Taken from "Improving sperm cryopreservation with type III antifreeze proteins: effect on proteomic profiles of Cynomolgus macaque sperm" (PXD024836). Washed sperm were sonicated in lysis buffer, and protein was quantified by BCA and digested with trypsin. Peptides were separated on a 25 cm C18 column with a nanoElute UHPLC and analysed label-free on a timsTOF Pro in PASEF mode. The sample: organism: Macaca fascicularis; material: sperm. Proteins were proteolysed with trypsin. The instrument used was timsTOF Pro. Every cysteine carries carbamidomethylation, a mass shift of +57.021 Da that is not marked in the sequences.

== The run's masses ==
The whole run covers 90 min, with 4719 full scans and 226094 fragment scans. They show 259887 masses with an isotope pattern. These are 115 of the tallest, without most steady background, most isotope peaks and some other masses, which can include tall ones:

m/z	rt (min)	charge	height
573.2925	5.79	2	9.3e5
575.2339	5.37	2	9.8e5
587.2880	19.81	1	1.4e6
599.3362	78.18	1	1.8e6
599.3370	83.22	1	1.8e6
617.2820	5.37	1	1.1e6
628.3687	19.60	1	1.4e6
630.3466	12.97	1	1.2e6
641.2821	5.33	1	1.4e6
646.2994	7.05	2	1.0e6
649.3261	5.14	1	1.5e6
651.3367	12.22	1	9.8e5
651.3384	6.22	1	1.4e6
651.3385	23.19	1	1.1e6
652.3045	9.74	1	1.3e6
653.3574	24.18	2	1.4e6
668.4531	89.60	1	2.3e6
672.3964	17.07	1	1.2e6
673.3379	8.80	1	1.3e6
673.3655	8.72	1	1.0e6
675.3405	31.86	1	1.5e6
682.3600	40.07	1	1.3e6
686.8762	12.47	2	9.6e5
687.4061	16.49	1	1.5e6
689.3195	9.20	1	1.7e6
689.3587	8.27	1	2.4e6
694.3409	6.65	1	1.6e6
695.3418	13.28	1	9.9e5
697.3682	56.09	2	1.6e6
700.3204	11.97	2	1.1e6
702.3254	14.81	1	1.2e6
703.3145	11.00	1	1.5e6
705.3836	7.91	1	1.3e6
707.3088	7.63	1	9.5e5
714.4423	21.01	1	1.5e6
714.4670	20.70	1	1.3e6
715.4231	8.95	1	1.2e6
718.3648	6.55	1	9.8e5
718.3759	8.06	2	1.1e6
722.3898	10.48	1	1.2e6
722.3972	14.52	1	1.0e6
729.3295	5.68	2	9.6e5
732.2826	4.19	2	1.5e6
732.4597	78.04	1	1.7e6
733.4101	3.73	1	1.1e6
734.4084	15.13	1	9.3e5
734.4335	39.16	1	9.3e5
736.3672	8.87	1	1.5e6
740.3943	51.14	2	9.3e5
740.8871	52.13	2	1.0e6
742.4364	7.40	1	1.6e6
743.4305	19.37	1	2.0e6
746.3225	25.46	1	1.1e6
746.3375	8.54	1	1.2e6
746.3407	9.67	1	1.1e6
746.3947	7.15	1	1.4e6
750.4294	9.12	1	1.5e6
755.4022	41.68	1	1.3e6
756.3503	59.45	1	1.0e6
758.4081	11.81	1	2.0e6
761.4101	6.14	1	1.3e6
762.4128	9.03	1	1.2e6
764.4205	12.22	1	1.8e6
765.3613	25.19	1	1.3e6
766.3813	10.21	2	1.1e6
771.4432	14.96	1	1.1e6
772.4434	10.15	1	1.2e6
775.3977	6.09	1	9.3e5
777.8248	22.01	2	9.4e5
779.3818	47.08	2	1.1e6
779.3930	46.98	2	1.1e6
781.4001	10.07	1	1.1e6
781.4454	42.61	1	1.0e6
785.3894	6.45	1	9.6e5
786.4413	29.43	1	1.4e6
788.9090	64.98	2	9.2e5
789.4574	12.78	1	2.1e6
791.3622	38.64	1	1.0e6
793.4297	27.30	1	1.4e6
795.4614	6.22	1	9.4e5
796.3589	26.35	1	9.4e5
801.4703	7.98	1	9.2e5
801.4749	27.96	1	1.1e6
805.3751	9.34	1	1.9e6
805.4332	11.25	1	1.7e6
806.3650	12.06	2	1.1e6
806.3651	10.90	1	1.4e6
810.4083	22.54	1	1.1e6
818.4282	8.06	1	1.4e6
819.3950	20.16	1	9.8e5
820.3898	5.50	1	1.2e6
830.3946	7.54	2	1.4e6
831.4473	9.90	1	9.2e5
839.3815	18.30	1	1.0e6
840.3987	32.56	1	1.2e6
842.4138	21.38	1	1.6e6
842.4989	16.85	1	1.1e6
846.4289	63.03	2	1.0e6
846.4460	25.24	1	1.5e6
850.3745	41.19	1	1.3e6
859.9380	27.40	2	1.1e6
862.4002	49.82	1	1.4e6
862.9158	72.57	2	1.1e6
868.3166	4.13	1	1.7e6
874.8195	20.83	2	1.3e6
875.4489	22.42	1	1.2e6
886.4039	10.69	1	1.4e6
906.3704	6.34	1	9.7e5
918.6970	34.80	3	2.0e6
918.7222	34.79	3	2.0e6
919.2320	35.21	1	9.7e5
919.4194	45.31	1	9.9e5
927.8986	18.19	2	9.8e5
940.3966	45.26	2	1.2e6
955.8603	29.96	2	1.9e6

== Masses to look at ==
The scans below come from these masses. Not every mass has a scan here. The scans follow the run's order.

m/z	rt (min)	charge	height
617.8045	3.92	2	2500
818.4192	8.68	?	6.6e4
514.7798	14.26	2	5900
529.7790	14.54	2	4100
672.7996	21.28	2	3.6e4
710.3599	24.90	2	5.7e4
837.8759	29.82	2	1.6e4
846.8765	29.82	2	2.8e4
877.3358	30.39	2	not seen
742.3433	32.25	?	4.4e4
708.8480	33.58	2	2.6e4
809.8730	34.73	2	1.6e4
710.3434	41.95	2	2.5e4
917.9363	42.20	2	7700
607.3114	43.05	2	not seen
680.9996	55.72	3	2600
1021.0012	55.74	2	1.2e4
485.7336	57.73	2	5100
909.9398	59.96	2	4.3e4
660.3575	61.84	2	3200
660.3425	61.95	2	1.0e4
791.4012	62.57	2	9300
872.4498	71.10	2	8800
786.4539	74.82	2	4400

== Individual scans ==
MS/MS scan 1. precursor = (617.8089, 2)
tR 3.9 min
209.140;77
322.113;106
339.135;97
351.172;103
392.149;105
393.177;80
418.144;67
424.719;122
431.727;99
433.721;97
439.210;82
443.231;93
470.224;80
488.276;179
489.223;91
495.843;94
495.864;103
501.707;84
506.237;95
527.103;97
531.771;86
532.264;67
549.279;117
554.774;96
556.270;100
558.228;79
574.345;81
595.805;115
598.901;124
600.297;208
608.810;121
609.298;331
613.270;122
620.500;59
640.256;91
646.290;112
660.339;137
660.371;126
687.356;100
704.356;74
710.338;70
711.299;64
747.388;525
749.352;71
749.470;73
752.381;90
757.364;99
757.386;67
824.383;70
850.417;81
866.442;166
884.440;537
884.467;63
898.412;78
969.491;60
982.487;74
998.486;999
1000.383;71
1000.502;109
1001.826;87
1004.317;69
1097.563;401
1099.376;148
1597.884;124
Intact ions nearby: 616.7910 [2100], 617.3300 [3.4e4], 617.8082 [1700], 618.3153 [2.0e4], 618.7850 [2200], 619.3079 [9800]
Fragment matches: {"y4": 488.276, "y7 +SAT": 747.388, "y8 +H": 884.440, "y9 +N": 998.486, "y10 +V": 1097.563, "y10++": 549.279, "b3 +HVN": 351.172, "b6 +HSA": 646.290, "y8-H2O": 866.442, "y8-H2O++": 433.721, "b4-H2O": 470.224, "b5-NH3": 558.228, "a2": 209.140, "precursor-H2O++": 608.810, "precursor-NH3++": 609.298, "internal NHS": 339.135}
Proposed sequence: HVNHSATEALR, probability 0.99

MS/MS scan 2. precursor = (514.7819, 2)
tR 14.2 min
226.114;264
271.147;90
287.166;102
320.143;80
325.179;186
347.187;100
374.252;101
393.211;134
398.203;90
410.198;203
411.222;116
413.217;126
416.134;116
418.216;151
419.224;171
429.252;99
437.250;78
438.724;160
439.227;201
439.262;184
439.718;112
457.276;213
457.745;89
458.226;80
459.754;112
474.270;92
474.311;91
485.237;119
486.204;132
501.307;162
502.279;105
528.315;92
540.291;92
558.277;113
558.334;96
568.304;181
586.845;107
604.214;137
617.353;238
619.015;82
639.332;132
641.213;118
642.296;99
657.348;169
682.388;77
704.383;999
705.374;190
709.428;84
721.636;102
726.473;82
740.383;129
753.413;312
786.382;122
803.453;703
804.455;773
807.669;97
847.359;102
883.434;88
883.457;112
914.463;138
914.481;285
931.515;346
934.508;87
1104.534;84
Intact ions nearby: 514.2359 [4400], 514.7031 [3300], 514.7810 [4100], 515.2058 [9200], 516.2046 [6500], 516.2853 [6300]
Fragment matches: {"y3 +AEK": 347.187, "y6 +AKA": 617.353, "y7 +S": 704.383, "y8 +V": 803.453, "y9 +Q": 931.515, "b2 +PQ": 226.114, "b3 +V": 325.179, "b7": 682.388, "b8 +A": 753.413, "y5-H2O": 528.315, "y9-NH3": 914.481, "y9-NH3++": 457.745, "internal SAK": 287.166}
Proposed sequence: PQVSAKAAEK, probability 0.99

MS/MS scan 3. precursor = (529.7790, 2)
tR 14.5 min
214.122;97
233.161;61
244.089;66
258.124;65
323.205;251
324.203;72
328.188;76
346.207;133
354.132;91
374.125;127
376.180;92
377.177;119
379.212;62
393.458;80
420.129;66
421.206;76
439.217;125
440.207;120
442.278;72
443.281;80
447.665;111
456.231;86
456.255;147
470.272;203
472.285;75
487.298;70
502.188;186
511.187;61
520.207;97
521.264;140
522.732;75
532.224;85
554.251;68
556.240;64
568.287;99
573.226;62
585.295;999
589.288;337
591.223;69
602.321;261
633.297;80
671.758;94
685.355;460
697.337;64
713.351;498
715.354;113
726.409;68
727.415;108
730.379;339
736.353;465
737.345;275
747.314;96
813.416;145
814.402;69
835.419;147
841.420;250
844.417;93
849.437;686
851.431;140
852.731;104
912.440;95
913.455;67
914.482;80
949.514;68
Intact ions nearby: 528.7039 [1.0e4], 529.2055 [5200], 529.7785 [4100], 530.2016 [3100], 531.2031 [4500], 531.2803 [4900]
Fragment matches: none made
Proposed sequence: unassigned

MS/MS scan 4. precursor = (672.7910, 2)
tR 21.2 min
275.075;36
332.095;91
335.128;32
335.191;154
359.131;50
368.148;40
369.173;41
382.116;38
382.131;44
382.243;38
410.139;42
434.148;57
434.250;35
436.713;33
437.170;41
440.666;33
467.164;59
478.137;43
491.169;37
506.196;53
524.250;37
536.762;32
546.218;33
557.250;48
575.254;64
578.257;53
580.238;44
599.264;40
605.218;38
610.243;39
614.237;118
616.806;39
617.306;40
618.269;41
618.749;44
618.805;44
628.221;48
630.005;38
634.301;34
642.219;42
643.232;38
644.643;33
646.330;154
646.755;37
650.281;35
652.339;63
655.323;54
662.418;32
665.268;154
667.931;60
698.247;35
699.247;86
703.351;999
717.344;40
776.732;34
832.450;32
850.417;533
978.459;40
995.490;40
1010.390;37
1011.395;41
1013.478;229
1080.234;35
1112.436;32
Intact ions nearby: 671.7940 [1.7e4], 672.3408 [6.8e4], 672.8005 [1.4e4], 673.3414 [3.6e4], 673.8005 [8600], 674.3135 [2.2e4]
Fragment matches: {"y3 +TSK": 335.191, "y4 +V": 434.250, "y6 +PD": 646.330, "y7 +G": 703.351, "y8 +F": 850.417, "y9 +Y": 1013.478, "b4": 332.095, "b6 +YF": 642.219, "b7 +G": 699.247, "b10 +PDV": 1010.390, "y10-H2O++": 578.257, "internal GGC": 275.075, "internal GPDV": 369.173, "b10 13C": 1011.395}
Proposed sequence: GGGCYFGPDVTSK, probability 0.90

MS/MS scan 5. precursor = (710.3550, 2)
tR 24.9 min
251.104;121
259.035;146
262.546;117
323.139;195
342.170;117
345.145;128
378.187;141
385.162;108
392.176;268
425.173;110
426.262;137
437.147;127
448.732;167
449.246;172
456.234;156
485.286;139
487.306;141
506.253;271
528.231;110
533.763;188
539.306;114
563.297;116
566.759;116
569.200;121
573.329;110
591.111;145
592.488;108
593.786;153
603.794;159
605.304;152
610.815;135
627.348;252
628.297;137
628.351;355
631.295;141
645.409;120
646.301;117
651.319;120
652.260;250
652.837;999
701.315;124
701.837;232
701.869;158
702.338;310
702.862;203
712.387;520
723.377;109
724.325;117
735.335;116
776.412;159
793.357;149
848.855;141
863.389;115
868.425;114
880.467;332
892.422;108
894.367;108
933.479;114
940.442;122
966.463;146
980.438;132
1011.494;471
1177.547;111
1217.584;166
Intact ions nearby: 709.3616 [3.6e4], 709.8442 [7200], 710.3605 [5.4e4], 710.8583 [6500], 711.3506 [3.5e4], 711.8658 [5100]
Fragment matches: {"y5": 627.348, "y7++ +NR": 449.246, "y10++ +YLM": 652.837, "b3 +DYL": 392.176, "b6 +MNR": 793.357, "b9++ +PQN": 566.759, "y7-NH3": 880.467, "y8-NH3": 1011.494, "y8-NH3++": 506.253, "a2": 251.104, "precursor-NH3++": 701.837, "precursor-NH3++ 13C": 702.338}
Proposed sequence: DYLMNRPQNLR, probability 0.99

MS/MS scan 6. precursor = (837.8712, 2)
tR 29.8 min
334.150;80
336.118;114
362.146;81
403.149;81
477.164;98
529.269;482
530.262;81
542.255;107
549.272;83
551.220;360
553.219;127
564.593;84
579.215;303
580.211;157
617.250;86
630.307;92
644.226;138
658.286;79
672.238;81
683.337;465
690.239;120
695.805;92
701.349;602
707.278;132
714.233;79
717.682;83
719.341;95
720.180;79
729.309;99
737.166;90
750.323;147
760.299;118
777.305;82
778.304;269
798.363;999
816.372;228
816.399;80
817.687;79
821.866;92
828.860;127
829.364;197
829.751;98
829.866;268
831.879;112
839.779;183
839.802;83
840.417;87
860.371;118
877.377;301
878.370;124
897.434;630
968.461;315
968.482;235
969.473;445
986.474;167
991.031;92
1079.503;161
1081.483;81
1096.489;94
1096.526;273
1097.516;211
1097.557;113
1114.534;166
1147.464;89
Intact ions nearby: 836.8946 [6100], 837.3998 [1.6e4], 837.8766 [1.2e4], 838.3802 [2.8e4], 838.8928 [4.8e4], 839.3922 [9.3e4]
Fragment matches: {"y4": 529.269, "y5 +T": 630.307, "y6 +A": 701.349, "y7 +D(-h2o)": 798.363, "y8 +V": 897.434, "y9 +A": 968.482, "y10 +Q": 1096.526, "b3 +GYD": 336.118, "b5 +GW": 579.215, "b6 +Q": 707.278, "b7 +A": 778.304, "b8 +V": 877.377, "y6-H2O": 683.337, "y10-NH3": 1079.503, "b6-NH3": 690.239, "b7-H2O": 760.299, "a5": 551.220, "precursor-H2O++": 828.860, "precursor-NH3++": 829.364, "precursor-NH3++ 13C": 829.866}
Proposed sequence: GYDGWQAVD(-h2o)ATPQER, probability 0.75 / GYDGWQAVDAT(-h2o)PQER, probability 0.15

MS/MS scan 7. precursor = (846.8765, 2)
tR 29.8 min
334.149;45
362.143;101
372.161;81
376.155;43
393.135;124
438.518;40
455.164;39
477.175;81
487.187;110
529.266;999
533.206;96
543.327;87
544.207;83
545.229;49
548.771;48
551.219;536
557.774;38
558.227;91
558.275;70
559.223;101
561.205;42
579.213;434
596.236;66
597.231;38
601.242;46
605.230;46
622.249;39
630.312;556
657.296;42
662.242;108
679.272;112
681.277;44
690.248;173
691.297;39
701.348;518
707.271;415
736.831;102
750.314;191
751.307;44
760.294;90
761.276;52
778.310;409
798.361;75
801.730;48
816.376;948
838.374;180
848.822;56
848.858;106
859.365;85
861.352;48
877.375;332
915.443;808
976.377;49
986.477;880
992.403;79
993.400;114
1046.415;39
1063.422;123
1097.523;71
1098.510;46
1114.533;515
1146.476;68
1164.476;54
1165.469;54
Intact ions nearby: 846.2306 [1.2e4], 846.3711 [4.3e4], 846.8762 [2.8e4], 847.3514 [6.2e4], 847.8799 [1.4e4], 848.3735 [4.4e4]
Fragment matches: {"y4": 529.266, "y5 +T": 630.312, "y6 +A": 701.348, "y7 +D": 816.376, "y8 +V": 915.443, "y9 +A": 986.477, "y10 +Q": 1114.533, "y10++": 557.774, "y13++ +DGW": 736.831, "b4": 393.135, "b5 +W": 579.213, "b6 +Q": 707.271, "b7 +A": 778.310, "b8 +V": 877.375, "b9 +D": 992.403, "b11 +AT": 1164.476, "y7-H2O": 798.361, "y10-H2O++": 548.771, "b5-H2O": 561.205, "b6-NH3": 690.248, "b7-H2O": 760.294, "b7-NH3": 761.276, "b8-H2O": 859.365, "b10-NH3": 1046.415, "b11-H2O": 1146.476, "a5": 551.219, "a6": 679.272, "a7": 750.314, "internal GWQ": 372.161, "internal DGWQ": 487.187}
Proposed sequence: GYDGWQAVDATPQER, probability 0.99

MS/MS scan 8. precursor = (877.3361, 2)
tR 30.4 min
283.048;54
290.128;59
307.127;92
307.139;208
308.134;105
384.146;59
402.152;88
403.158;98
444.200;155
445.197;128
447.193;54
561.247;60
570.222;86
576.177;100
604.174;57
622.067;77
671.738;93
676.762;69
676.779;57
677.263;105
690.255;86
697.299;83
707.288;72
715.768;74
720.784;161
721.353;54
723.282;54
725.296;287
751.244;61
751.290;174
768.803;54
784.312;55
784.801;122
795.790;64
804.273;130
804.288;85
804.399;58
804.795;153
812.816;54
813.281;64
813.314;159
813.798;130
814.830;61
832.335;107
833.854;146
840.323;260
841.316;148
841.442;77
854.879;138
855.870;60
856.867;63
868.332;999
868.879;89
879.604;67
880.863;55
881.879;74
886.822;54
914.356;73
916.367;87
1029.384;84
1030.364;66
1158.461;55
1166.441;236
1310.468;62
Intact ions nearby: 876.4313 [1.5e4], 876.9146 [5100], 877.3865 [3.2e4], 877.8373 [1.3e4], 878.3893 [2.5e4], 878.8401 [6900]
Fragment matches: {"y2 +CK": 307.139, "y3 +H": 444.200, "y5 +CF": 751.290, "y6 +Y": 914.356, "y7 +D": 1029.384, "y8 +H": 1166.441, "y9++ +W": 676.762, "y11++ +QS": 784.312, "y12++ +G": 812.816, "b4": 402.152, "b6 +WH": 725.296, "b7 +D": 840.323, "b10 +YCF": 1310.468, "b12++ +HC": 804.288, "b4-H2O": 384.146, "b5-H2O": 570.222, "b6-H2O": 707.288, "b11-NH3++": 715.768, "a6": 697.299, "precursor-H2O++": 868.332, "y9++ 13C": 677.263, "b12++ 13C": 804.795}
Proposed sequence: EGQSWHDYCFHCK, probability 0.99

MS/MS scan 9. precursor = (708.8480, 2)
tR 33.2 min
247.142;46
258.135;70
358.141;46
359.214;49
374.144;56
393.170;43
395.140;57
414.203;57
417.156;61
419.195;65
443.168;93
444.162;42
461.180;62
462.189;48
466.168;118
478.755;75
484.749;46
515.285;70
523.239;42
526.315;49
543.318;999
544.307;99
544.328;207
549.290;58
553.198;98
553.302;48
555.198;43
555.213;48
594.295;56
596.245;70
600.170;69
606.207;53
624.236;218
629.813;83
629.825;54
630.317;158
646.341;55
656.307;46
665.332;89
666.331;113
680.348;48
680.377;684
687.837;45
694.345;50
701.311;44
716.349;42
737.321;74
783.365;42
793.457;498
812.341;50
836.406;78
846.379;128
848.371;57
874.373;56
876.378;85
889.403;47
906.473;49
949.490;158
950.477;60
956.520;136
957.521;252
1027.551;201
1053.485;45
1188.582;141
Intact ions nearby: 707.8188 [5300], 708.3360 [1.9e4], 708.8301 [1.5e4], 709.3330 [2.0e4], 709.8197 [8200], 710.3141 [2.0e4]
Fragment matches: {"y5": 543.318, "y6 +H": 680.377, "y7 +L": 793.457, "y8 +Y": 956.520, "y9 +A": 1027.551, "y10++ +C": 594.295, "y11++ +A": 629.813, "y12++ +A": 665.332, "b5": 461.180, "b6 +Y": 624.236, "b7 +L": 737.321, "b8 +H": 874.373, "b5-H2O": 443.168, "a6": 596.245, "a8": 846.379, "internal AACA": 374.144, "internal ACAY": 466.168}
Proposed sequence: SAACAYLHPALSR, probability 0.99

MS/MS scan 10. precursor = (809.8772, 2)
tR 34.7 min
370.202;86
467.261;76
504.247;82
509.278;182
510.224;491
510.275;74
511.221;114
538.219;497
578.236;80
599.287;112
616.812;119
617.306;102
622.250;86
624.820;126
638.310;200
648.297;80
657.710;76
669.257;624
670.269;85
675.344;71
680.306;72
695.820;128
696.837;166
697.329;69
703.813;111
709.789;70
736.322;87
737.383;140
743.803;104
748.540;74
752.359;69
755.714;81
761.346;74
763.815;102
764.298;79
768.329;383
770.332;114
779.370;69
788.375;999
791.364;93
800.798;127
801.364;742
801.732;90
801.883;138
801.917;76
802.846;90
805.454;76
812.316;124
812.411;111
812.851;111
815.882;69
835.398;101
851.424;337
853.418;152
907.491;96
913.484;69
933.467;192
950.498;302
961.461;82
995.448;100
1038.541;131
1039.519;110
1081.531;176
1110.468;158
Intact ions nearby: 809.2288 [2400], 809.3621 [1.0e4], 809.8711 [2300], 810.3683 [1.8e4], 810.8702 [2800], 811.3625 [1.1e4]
Fragment matches: {"y3 +K(carb)YR": 509.278, "y5 +LD": 737.383, "y6 +N": 851.424, "y7 +V": 950.498, "y8 +M": 1081.531, "y10++ +GH": 638.310, "y11++ +D": 695.820, "y12++ +I": 752.359, "b5": 538.219, "b6 +M": 669.257, "b7 +V": 768.329, "b9 +NL": 995.448, "b10 +D": 1110.468, "y7-NH3": 933.467, "a5": 510.224, "precursor-NH3++": 801.364}
Proposed sequence: DIDGHMVNLDK(carb)YR, probability 0.85 / something unlisted, probability 0.15

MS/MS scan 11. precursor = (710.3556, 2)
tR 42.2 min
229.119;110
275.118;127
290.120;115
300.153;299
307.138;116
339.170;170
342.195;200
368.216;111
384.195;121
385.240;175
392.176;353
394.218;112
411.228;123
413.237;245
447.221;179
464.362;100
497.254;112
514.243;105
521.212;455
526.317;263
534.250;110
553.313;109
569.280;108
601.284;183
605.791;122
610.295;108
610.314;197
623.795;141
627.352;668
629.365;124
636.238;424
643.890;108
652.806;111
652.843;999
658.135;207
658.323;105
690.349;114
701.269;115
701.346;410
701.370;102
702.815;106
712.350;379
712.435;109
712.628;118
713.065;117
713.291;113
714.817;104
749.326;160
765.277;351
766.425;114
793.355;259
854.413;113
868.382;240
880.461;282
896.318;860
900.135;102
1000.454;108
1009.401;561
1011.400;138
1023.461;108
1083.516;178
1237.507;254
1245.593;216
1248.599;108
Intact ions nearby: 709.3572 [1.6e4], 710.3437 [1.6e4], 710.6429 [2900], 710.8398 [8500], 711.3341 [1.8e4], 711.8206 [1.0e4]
Same precursor as scan 5, but 17 min later. The peaks in common include scan 5's b3, b6, y5 and y10++.
Fragment matches: {"y5": 627.352, "y10++": 652.843, "b3 +DYL": 392.176, "b6 +MNR": 793.355, "b10": 1245.593, "y6-NH3": 766.425, "y7-NH3": 880.461, "b8-H2O": 1000.454, "precursor-H2O++": 701.346}
Proposed sequence: DYLMNRPQNLR, probability 0.70 / something unlisted, probability 0.30

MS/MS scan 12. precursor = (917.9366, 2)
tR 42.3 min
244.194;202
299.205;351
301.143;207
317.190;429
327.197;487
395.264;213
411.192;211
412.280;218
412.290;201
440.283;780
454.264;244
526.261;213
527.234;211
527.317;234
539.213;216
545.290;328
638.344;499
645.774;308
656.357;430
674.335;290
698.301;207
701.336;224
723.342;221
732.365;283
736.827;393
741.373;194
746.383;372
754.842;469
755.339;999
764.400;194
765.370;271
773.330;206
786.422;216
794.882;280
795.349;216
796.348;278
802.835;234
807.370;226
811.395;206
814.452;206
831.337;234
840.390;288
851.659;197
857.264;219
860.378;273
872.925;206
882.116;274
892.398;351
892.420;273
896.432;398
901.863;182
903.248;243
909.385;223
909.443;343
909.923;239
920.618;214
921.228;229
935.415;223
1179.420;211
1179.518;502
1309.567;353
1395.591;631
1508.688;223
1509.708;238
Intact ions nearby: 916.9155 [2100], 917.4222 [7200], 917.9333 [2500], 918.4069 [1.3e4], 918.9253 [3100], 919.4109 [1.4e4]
Fragment matches: {"y3 +AAR": 317.190, "y5 +EV": 545.290, "y6 +E": 674.335, "y8 +M(ox)A": 892.420, "y11 +GTE": 1179.518, "y13 +SE": 1395.591, "y13++": 698.301, "y14 +I": 1508.688, "y14++": 754.842, "y15++ +I": 811.395, "b4": 327.197, "b5 +I": 440.283, "b6 +S": 527.317, "b7 +E": 656.357, "y12-H2O++": 645.774, "b7-H2O": 638.344, "a4": 299.205, "a5": 412.290, "precursor-NH3++": 909.443}
Proposed sequence: GVGIISEGTEM(ox)AEEVAAR, probability 0.90

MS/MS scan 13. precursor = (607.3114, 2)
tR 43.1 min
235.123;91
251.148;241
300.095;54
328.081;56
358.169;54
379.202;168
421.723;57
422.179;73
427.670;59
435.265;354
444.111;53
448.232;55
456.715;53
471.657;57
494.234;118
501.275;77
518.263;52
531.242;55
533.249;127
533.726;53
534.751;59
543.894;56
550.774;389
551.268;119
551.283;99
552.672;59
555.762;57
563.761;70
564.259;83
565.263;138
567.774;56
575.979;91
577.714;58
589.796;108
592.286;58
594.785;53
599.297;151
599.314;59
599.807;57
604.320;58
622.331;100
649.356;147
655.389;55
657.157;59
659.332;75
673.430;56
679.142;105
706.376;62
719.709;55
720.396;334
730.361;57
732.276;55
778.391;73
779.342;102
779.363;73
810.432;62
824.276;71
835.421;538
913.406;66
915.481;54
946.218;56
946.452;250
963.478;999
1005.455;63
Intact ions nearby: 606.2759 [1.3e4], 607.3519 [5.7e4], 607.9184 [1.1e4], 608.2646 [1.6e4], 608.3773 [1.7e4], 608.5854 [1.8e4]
Fragment matches: {"y3 +LFR": 435.265, "y5 +VD": 649.356, "y6 +A": 720.396, "y7 +D": 835.421, "y8 +Q": 963.478, "y9++ +H": 550.774, "b2 +LH": 251.148, "b3 +Q": 379.202, "b4 +D": 494.234, "b5 +A": 565.263, "b7 +VD": 779.363, "y8-NH3": 946.452}
Proposed sequence: LHQDAVDLFR, probability 0.99

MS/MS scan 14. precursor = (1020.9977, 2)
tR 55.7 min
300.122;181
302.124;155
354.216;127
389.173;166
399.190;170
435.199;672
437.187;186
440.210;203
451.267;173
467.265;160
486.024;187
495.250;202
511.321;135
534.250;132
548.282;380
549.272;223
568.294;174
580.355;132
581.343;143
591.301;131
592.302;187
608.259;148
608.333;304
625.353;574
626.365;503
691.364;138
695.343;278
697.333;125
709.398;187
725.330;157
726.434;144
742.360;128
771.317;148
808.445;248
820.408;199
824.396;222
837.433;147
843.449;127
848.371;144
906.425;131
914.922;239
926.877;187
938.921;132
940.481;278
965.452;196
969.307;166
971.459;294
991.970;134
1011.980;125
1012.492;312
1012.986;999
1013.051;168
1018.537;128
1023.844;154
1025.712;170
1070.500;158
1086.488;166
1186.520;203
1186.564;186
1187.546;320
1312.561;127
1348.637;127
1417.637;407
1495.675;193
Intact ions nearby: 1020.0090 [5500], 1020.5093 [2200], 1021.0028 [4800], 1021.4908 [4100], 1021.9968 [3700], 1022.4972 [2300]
Fragment matches: {"y3 +CQK": 435.199, "y4 +L": 548.282, "y5 +F": 695.343, "y6 +E": 824.396, "y7 +F": 971.459, "y9 +TN": 1186.564, "y15++": 914.922, "b6": 625.353, "y8-H2O++": 534.250, "y15-NH3++": 906.425, "b5-NH3": 495.250, "b6-NH3": 608.333, "b8-H2O": 837.433, "precursor-H2O++": 1011.980, "precursor-NH3++": 1012.492}
Proposed sequence: IVANNITETNFEFLCQK, probability 0.90

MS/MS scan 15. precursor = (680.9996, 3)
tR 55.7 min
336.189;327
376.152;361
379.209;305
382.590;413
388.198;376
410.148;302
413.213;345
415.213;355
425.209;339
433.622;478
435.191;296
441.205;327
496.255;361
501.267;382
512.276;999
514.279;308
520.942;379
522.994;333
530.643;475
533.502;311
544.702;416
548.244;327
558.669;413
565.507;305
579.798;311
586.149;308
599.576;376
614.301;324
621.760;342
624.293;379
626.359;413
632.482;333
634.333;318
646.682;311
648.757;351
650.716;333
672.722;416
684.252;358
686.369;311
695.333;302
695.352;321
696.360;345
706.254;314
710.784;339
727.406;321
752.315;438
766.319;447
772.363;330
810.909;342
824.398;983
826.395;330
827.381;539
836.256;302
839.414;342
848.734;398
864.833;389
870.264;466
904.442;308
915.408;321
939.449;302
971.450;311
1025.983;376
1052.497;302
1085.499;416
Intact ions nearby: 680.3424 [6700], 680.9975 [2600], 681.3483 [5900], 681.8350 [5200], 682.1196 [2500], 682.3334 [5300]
Same neutral mass as scan 14, at another charge and at about the same time. Recurring here: that scan's y3, y5, y6 and y7.
Fragment matches: {"y3 +CQK": 435.191, "y5 +FL": 695.352, "y6 +E": 824.398, "y7 +F": 971.450, "y8 +N": 1085.499, "b5": 512.276}
Proposed sequence: IVANNITETNFEFLCQK, probability 0.90

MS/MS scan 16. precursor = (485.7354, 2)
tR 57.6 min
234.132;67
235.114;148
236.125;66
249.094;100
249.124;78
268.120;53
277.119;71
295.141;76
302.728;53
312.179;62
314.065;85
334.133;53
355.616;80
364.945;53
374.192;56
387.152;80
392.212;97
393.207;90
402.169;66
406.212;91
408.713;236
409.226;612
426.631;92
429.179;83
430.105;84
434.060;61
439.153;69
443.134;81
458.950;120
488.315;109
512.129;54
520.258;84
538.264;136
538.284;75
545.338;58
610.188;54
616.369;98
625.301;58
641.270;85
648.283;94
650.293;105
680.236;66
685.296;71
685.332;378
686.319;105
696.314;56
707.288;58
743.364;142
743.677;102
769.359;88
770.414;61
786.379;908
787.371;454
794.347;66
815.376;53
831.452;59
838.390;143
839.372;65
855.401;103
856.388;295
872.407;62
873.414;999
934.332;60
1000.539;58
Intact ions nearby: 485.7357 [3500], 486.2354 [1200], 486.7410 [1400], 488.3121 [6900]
Fragment matches: {"y2 +HR": 312.179, "y3 +P": 409.226, "y4 +E": 538.264, "y5 +F": 685.332, "y6 +T": 786.379, "y7 +S": 873.414, "y4-H2O": 520.258, "y6-NH3": 769.359, "y7-H2O": 855.401, "y7-NH3": 856.388, "internal PH": 235.114}
Proposed sequence: PSTFEPHR, probability 0.99

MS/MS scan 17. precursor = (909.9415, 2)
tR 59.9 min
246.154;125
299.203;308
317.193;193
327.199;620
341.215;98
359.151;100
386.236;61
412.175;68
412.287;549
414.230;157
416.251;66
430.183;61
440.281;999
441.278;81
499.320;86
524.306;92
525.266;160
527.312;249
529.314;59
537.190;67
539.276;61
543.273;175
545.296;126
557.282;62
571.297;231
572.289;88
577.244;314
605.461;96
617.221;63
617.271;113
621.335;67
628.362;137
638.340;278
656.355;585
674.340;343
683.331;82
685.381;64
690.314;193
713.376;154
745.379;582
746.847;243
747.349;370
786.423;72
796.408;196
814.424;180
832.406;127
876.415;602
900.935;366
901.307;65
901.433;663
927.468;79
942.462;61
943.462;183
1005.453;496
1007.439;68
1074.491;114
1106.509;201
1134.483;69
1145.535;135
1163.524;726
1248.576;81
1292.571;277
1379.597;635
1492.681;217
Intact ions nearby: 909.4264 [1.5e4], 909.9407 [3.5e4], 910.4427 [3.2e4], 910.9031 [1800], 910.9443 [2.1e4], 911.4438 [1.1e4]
Compared with scan 12, this peptide measures about 15.99 Da lighter. The peaks in common include scan 12's b4, b5, b6, b7, y3, y5 and y6. Shifted by that mass, divided by the ion's charge: scan 12's y8 to 876.415, y11 to 1163.524, y13 to 1379.597, y13++ to 690.314, y14 to 1492.681.
Fragment matches: {"y2 +AR": 246.154, "y3 +A": 317.193, "y4 +V": 416.251, "y5 +E": 545.296, "y6 +E": 674.340, "y7 +A": 745.379, "y8 +M": 876.415, "y9 +E": 1005.453, "y10 +T": 1106.509, "y11 +G": 1163.524, "y12 +E": 1292.571, "y13 +S": 1379.597, "y13++": 690.314, "y14 +I": 1492.681, "y14++": 746.847, "b4": 327.199, "b5 +I": 440.281, "b6 +S": 527.312, "b7 +E": 656.355, "b8 +G": 713.376, "b9 +T": 814.424, "b10 +E": 943.462, "b11 +M": 1074.491, "b12 +A": 1145.535, "b7-H2O": 638.340, "b9-H2O": 796.408, "a4": 299.203, "a5": 412.287, "a6": 499.320, "a7": 628.362, "a8": 685.381, "a9": 786.423, "precursor-H2O++": 900.935, "precursor-NH3++": 901.433, "y14++ 13C": 747.349}
Proposed sequence: GVGIISEGTEMAEEVAAR, probability 0.99

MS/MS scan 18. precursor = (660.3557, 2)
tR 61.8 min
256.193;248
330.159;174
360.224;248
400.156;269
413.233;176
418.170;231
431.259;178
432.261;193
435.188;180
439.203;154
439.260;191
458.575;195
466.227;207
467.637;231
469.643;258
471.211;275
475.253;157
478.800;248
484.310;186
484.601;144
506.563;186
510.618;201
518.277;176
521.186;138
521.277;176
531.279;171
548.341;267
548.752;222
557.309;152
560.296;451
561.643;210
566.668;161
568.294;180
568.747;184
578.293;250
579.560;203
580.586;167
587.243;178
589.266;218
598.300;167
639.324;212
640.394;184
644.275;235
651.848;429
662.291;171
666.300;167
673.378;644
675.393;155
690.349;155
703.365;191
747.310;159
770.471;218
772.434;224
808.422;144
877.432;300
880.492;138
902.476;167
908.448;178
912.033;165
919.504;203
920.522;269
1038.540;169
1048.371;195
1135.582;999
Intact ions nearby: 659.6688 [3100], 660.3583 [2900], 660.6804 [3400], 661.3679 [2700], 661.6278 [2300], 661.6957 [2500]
Fragment matches: {"y4": 431.259, "y5 +E": 560.296, "y6 +I": 673.378, "y8 +FV": 919.504, "y10 +TD": 1135.582, "y10++": 568.294, "precursor-NH3++": 651.848, "internal LTD": 330.159, "internal FVI": 360.224}
Proposed sequence: ALTDFVIENLGK, probability 0.85 / something unlisted, probability 0.15

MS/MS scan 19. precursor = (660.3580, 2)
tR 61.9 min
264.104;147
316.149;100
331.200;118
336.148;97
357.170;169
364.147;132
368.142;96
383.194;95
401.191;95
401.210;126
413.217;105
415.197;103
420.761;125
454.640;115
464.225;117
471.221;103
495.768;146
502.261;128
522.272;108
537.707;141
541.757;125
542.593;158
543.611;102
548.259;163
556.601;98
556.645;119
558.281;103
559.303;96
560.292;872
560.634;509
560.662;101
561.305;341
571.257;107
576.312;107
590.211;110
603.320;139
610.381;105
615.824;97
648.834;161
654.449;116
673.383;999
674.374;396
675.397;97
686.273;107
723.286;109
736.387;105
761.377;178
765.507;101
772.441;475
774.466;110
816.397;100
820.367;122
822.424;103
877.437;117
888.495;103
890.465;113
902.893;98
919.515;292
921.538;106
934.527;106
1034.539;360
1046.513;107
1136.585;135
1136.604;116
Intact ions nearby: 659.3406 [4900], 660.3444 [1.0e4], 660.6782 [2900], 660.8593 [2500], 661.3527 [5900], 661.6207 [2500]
The same precursor as scan 18 and at about the same time. Recurring here: scan 18's y5, y6 and y8.
Fragment matches: {"y5": 560.292, "y6 +I": 673.383, "y7 +V": 772.441, "y8 +F": 919.515, "y9 +D": 1034.539, "b4": 401.191, "b5 +F": 548.259, "y10-H2O++": 559.303, "y11-H2O++": 615.824, "b4-H2O": 383.194, "internal TDF": 364.147}
Proposed sequence: ALTDFVIENLGK, probability 0.90

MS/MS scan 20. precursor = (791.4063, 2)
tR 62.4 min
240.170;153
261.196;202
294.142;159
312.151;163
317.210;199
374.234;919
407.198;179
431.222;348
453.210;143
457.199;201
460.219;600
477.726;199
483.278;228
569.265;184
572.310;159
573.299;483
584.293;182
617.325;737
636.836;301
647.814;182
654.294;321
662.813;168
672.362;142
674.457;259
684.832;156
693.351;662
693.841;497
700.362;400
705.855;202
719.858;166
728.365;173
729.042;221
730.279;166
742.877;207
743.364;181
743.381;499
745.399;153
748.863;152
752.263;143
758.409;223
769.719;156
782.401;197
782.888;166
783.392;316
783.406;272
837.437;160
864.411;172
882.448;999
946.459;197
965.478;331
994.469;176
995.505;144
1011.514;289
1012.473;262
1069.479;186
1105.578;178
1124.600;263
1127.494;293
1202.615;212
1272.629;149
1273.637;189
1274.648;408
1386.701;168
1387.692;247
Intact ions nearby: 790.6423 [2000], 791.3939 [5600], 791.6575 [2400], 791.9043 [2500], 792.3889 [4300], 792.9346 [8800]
Fragment matches: {"y3 +GIK": 317.210, "y4 +G": 374.234, "y6 +GW": 617.325, "y7 +Q": 745.399, "y8 +H": 882.448, "y12++": 693.351, "y13++ +V": 742.877, "b3 +PVD": 312.151, "b5 +FL": 572.310, "b6 +Q": 700.362, "b7 +H": 837.437, "b8 +Q": 965.478, "y7-NH3": 728.365, "y12-NH3++": 684.832, "b3-H2O": 294.142, "a6": 672.362, "precursor-H2O++": 782.401, "precursor-NH3++": 782.888}
Proposed sequence: PVDFLQHQGWGGIK, probability 0.99

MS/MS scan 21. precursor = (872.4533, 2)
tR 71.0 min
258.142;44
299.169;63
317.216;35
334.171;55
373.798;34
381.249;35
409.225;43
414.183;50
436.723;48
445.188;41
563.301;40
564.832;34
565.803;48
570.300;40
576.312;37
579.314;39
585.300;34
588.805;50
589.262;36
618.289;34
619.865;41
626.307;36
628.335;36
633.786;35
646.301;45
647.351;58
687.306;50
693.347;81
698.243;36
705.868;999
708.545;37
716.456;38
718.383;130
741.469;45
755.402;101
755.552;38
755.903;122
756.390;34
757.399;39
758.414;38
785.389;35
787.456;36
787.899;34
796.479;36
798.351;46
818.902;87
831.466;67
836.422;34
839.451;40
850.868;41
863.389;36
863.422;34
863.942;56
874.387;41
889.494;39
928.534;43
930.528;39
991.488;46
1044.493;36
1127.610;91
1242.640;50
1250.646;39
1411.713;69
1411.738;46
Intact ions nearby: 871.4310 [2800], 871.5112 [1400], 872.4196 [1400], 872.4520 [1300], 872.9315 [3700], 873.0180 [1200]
Fragment matches: {"y3 +LGK": 317.216, "y5 +QM": 576.312, "y6 +A": 647.351, "y7 +A": 718.383, "y8 +L": 831.466, "y11 +PAQ": 1127.610, "y12 +D": 1242.640, "y14++ +PA": 705.868, "y15++ +V": 755.402, "b3 +AYV": 334.171, "b8": 785.389, "precursor-NH3++": 863.942, "y15++ 13C": 755.903}
Proposed sequence: AYVPADPAQLAAQMLGK, probability 0.99

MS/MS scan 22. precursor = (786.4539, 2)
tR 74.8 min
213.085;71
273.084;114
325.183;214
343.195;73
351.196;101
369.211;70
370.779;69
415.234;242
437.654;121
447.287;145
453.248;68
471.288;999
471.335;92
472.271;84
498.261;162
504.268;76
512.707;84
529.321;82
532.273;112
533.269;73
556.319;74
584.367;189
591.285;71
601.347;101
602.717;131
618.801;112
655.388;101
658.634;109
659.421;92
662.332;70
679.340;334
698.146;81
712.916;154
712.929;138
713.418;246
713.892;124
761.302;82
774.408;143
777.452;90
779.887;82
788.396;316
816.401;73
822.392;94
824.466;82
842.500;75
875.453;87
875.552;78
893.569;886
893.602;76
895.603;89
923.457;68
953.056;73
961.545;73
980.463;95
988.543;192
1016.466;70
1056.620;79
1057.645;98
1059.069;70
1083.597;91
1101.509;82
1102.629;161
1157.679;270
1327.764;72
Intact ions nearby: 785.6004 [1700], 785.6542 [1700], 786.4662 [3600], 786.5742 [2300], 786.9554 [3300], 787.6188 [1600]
Fragment matches: {"y4": 471.288, "y5 +I": 584.367, "y8 +PVL": 893.569, "y8++": 447.287, "y9 +Y": 1056.620, "y10 +T": 1157.679, "y12 +GI": 1327.764, "y13++ +P": 712.929, "b4": 415.234, "b6 +TY": 679.340, "b8 +PV": 875.453, "b9 +L": 988.543, "y12-H2O++": 655.388, "b5-H2O": 498.261, "b10-H2O": 1083.597, "precursor-H2O++": 777.452, "internal IPN": 325.183, "internal PGIT": 369.211, "internal PGITY": 532.273}
Proposed sequence: FPGITYPVLIPNLK, probability 0.90

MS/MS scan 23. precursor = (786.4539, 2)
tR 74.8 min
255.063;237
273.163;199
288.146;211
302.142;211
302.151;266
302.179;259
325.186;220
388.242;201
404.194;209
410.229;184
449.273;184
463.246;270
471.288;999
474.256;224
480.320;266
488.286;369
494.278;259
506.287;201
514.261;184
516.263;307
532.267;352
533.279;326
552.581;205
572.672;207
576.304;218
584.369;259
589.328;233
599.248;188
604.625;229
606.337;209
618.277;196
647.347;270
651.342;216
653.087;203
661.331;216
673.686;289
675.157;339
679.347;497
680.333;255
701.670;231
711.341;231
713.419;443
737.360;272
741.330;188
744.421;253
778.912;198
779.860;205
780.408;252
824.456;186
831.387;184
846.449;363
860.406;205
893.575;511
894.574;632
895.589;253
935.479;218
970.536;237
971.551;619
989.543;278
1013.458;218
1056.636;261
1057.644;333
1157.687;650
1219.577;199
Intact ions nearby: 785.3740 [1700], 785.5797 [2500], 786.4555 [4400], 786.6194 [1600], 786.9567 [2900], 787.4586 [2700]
Same precursor as scan 22 and at about the same time. Recurring here: that scan's b6, y4, y5, y8, y9 and y10.
Fragment matches: {"y4": 471.288, "y5 +I": 584.369, "y8 +PVL": 893.575, "y9 +Y": 1056.636, "y10 +T": 1157.687, "b3 +FPG": 302.151, "b6 +ITY": 679.347, "b6-H2O": 661.331, "b9-H2O": 970.536, "a6": 651.342, "internal IPN": 325.186, "y9 13C": 1057.644}
Proposed sequence: FPGITYPVLIPNLK, probability 0.90

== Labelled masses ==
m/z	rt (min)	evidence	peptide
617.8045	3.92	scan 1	HVNHSATEALR
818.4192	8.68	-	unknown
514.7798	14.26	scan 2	PQVSAKAAEK
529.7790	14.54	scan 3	unknown
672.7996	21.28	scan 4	GGGCYFGPDVTSK
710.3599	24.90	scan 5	DYLMNRPQNLR
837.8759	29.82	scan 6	GYDGWQAVD(-h2o)ATPQER (site uncertain)
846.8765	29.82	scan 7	GYDGWQAVDATPQER
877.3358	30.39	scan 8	EGQSWHDYCFHCK
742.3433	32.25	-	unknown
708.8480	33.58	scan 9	SAACAYLHPALSR
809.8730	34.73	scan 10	DIDGHMVNLDK(carb)YR
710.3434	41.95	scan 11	DYLMNRPQNLR (uncertain)
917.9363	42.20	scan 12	GVGIISEGTEM(ox)AEEVAAR
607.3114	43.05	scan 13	LHQDAVDLFR
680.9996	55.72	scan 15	IVANNITETNFEFLCQK
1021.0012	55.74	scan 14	IVANNITETNFEFLCQK
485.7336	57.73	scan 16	PSTFEPHR
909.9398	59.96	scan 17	GVGIISEGTEMAEEVAAR
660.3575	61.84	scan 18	ALTDFVIENLGK
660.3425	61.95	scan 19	ALTDFVIENLGK
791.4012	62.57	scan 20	PVDFLQHQGWGGIK
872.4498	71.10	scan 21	AYVPADPAQLAAQMLGK
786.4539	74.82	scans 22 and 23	FPGITYPVLIPNLK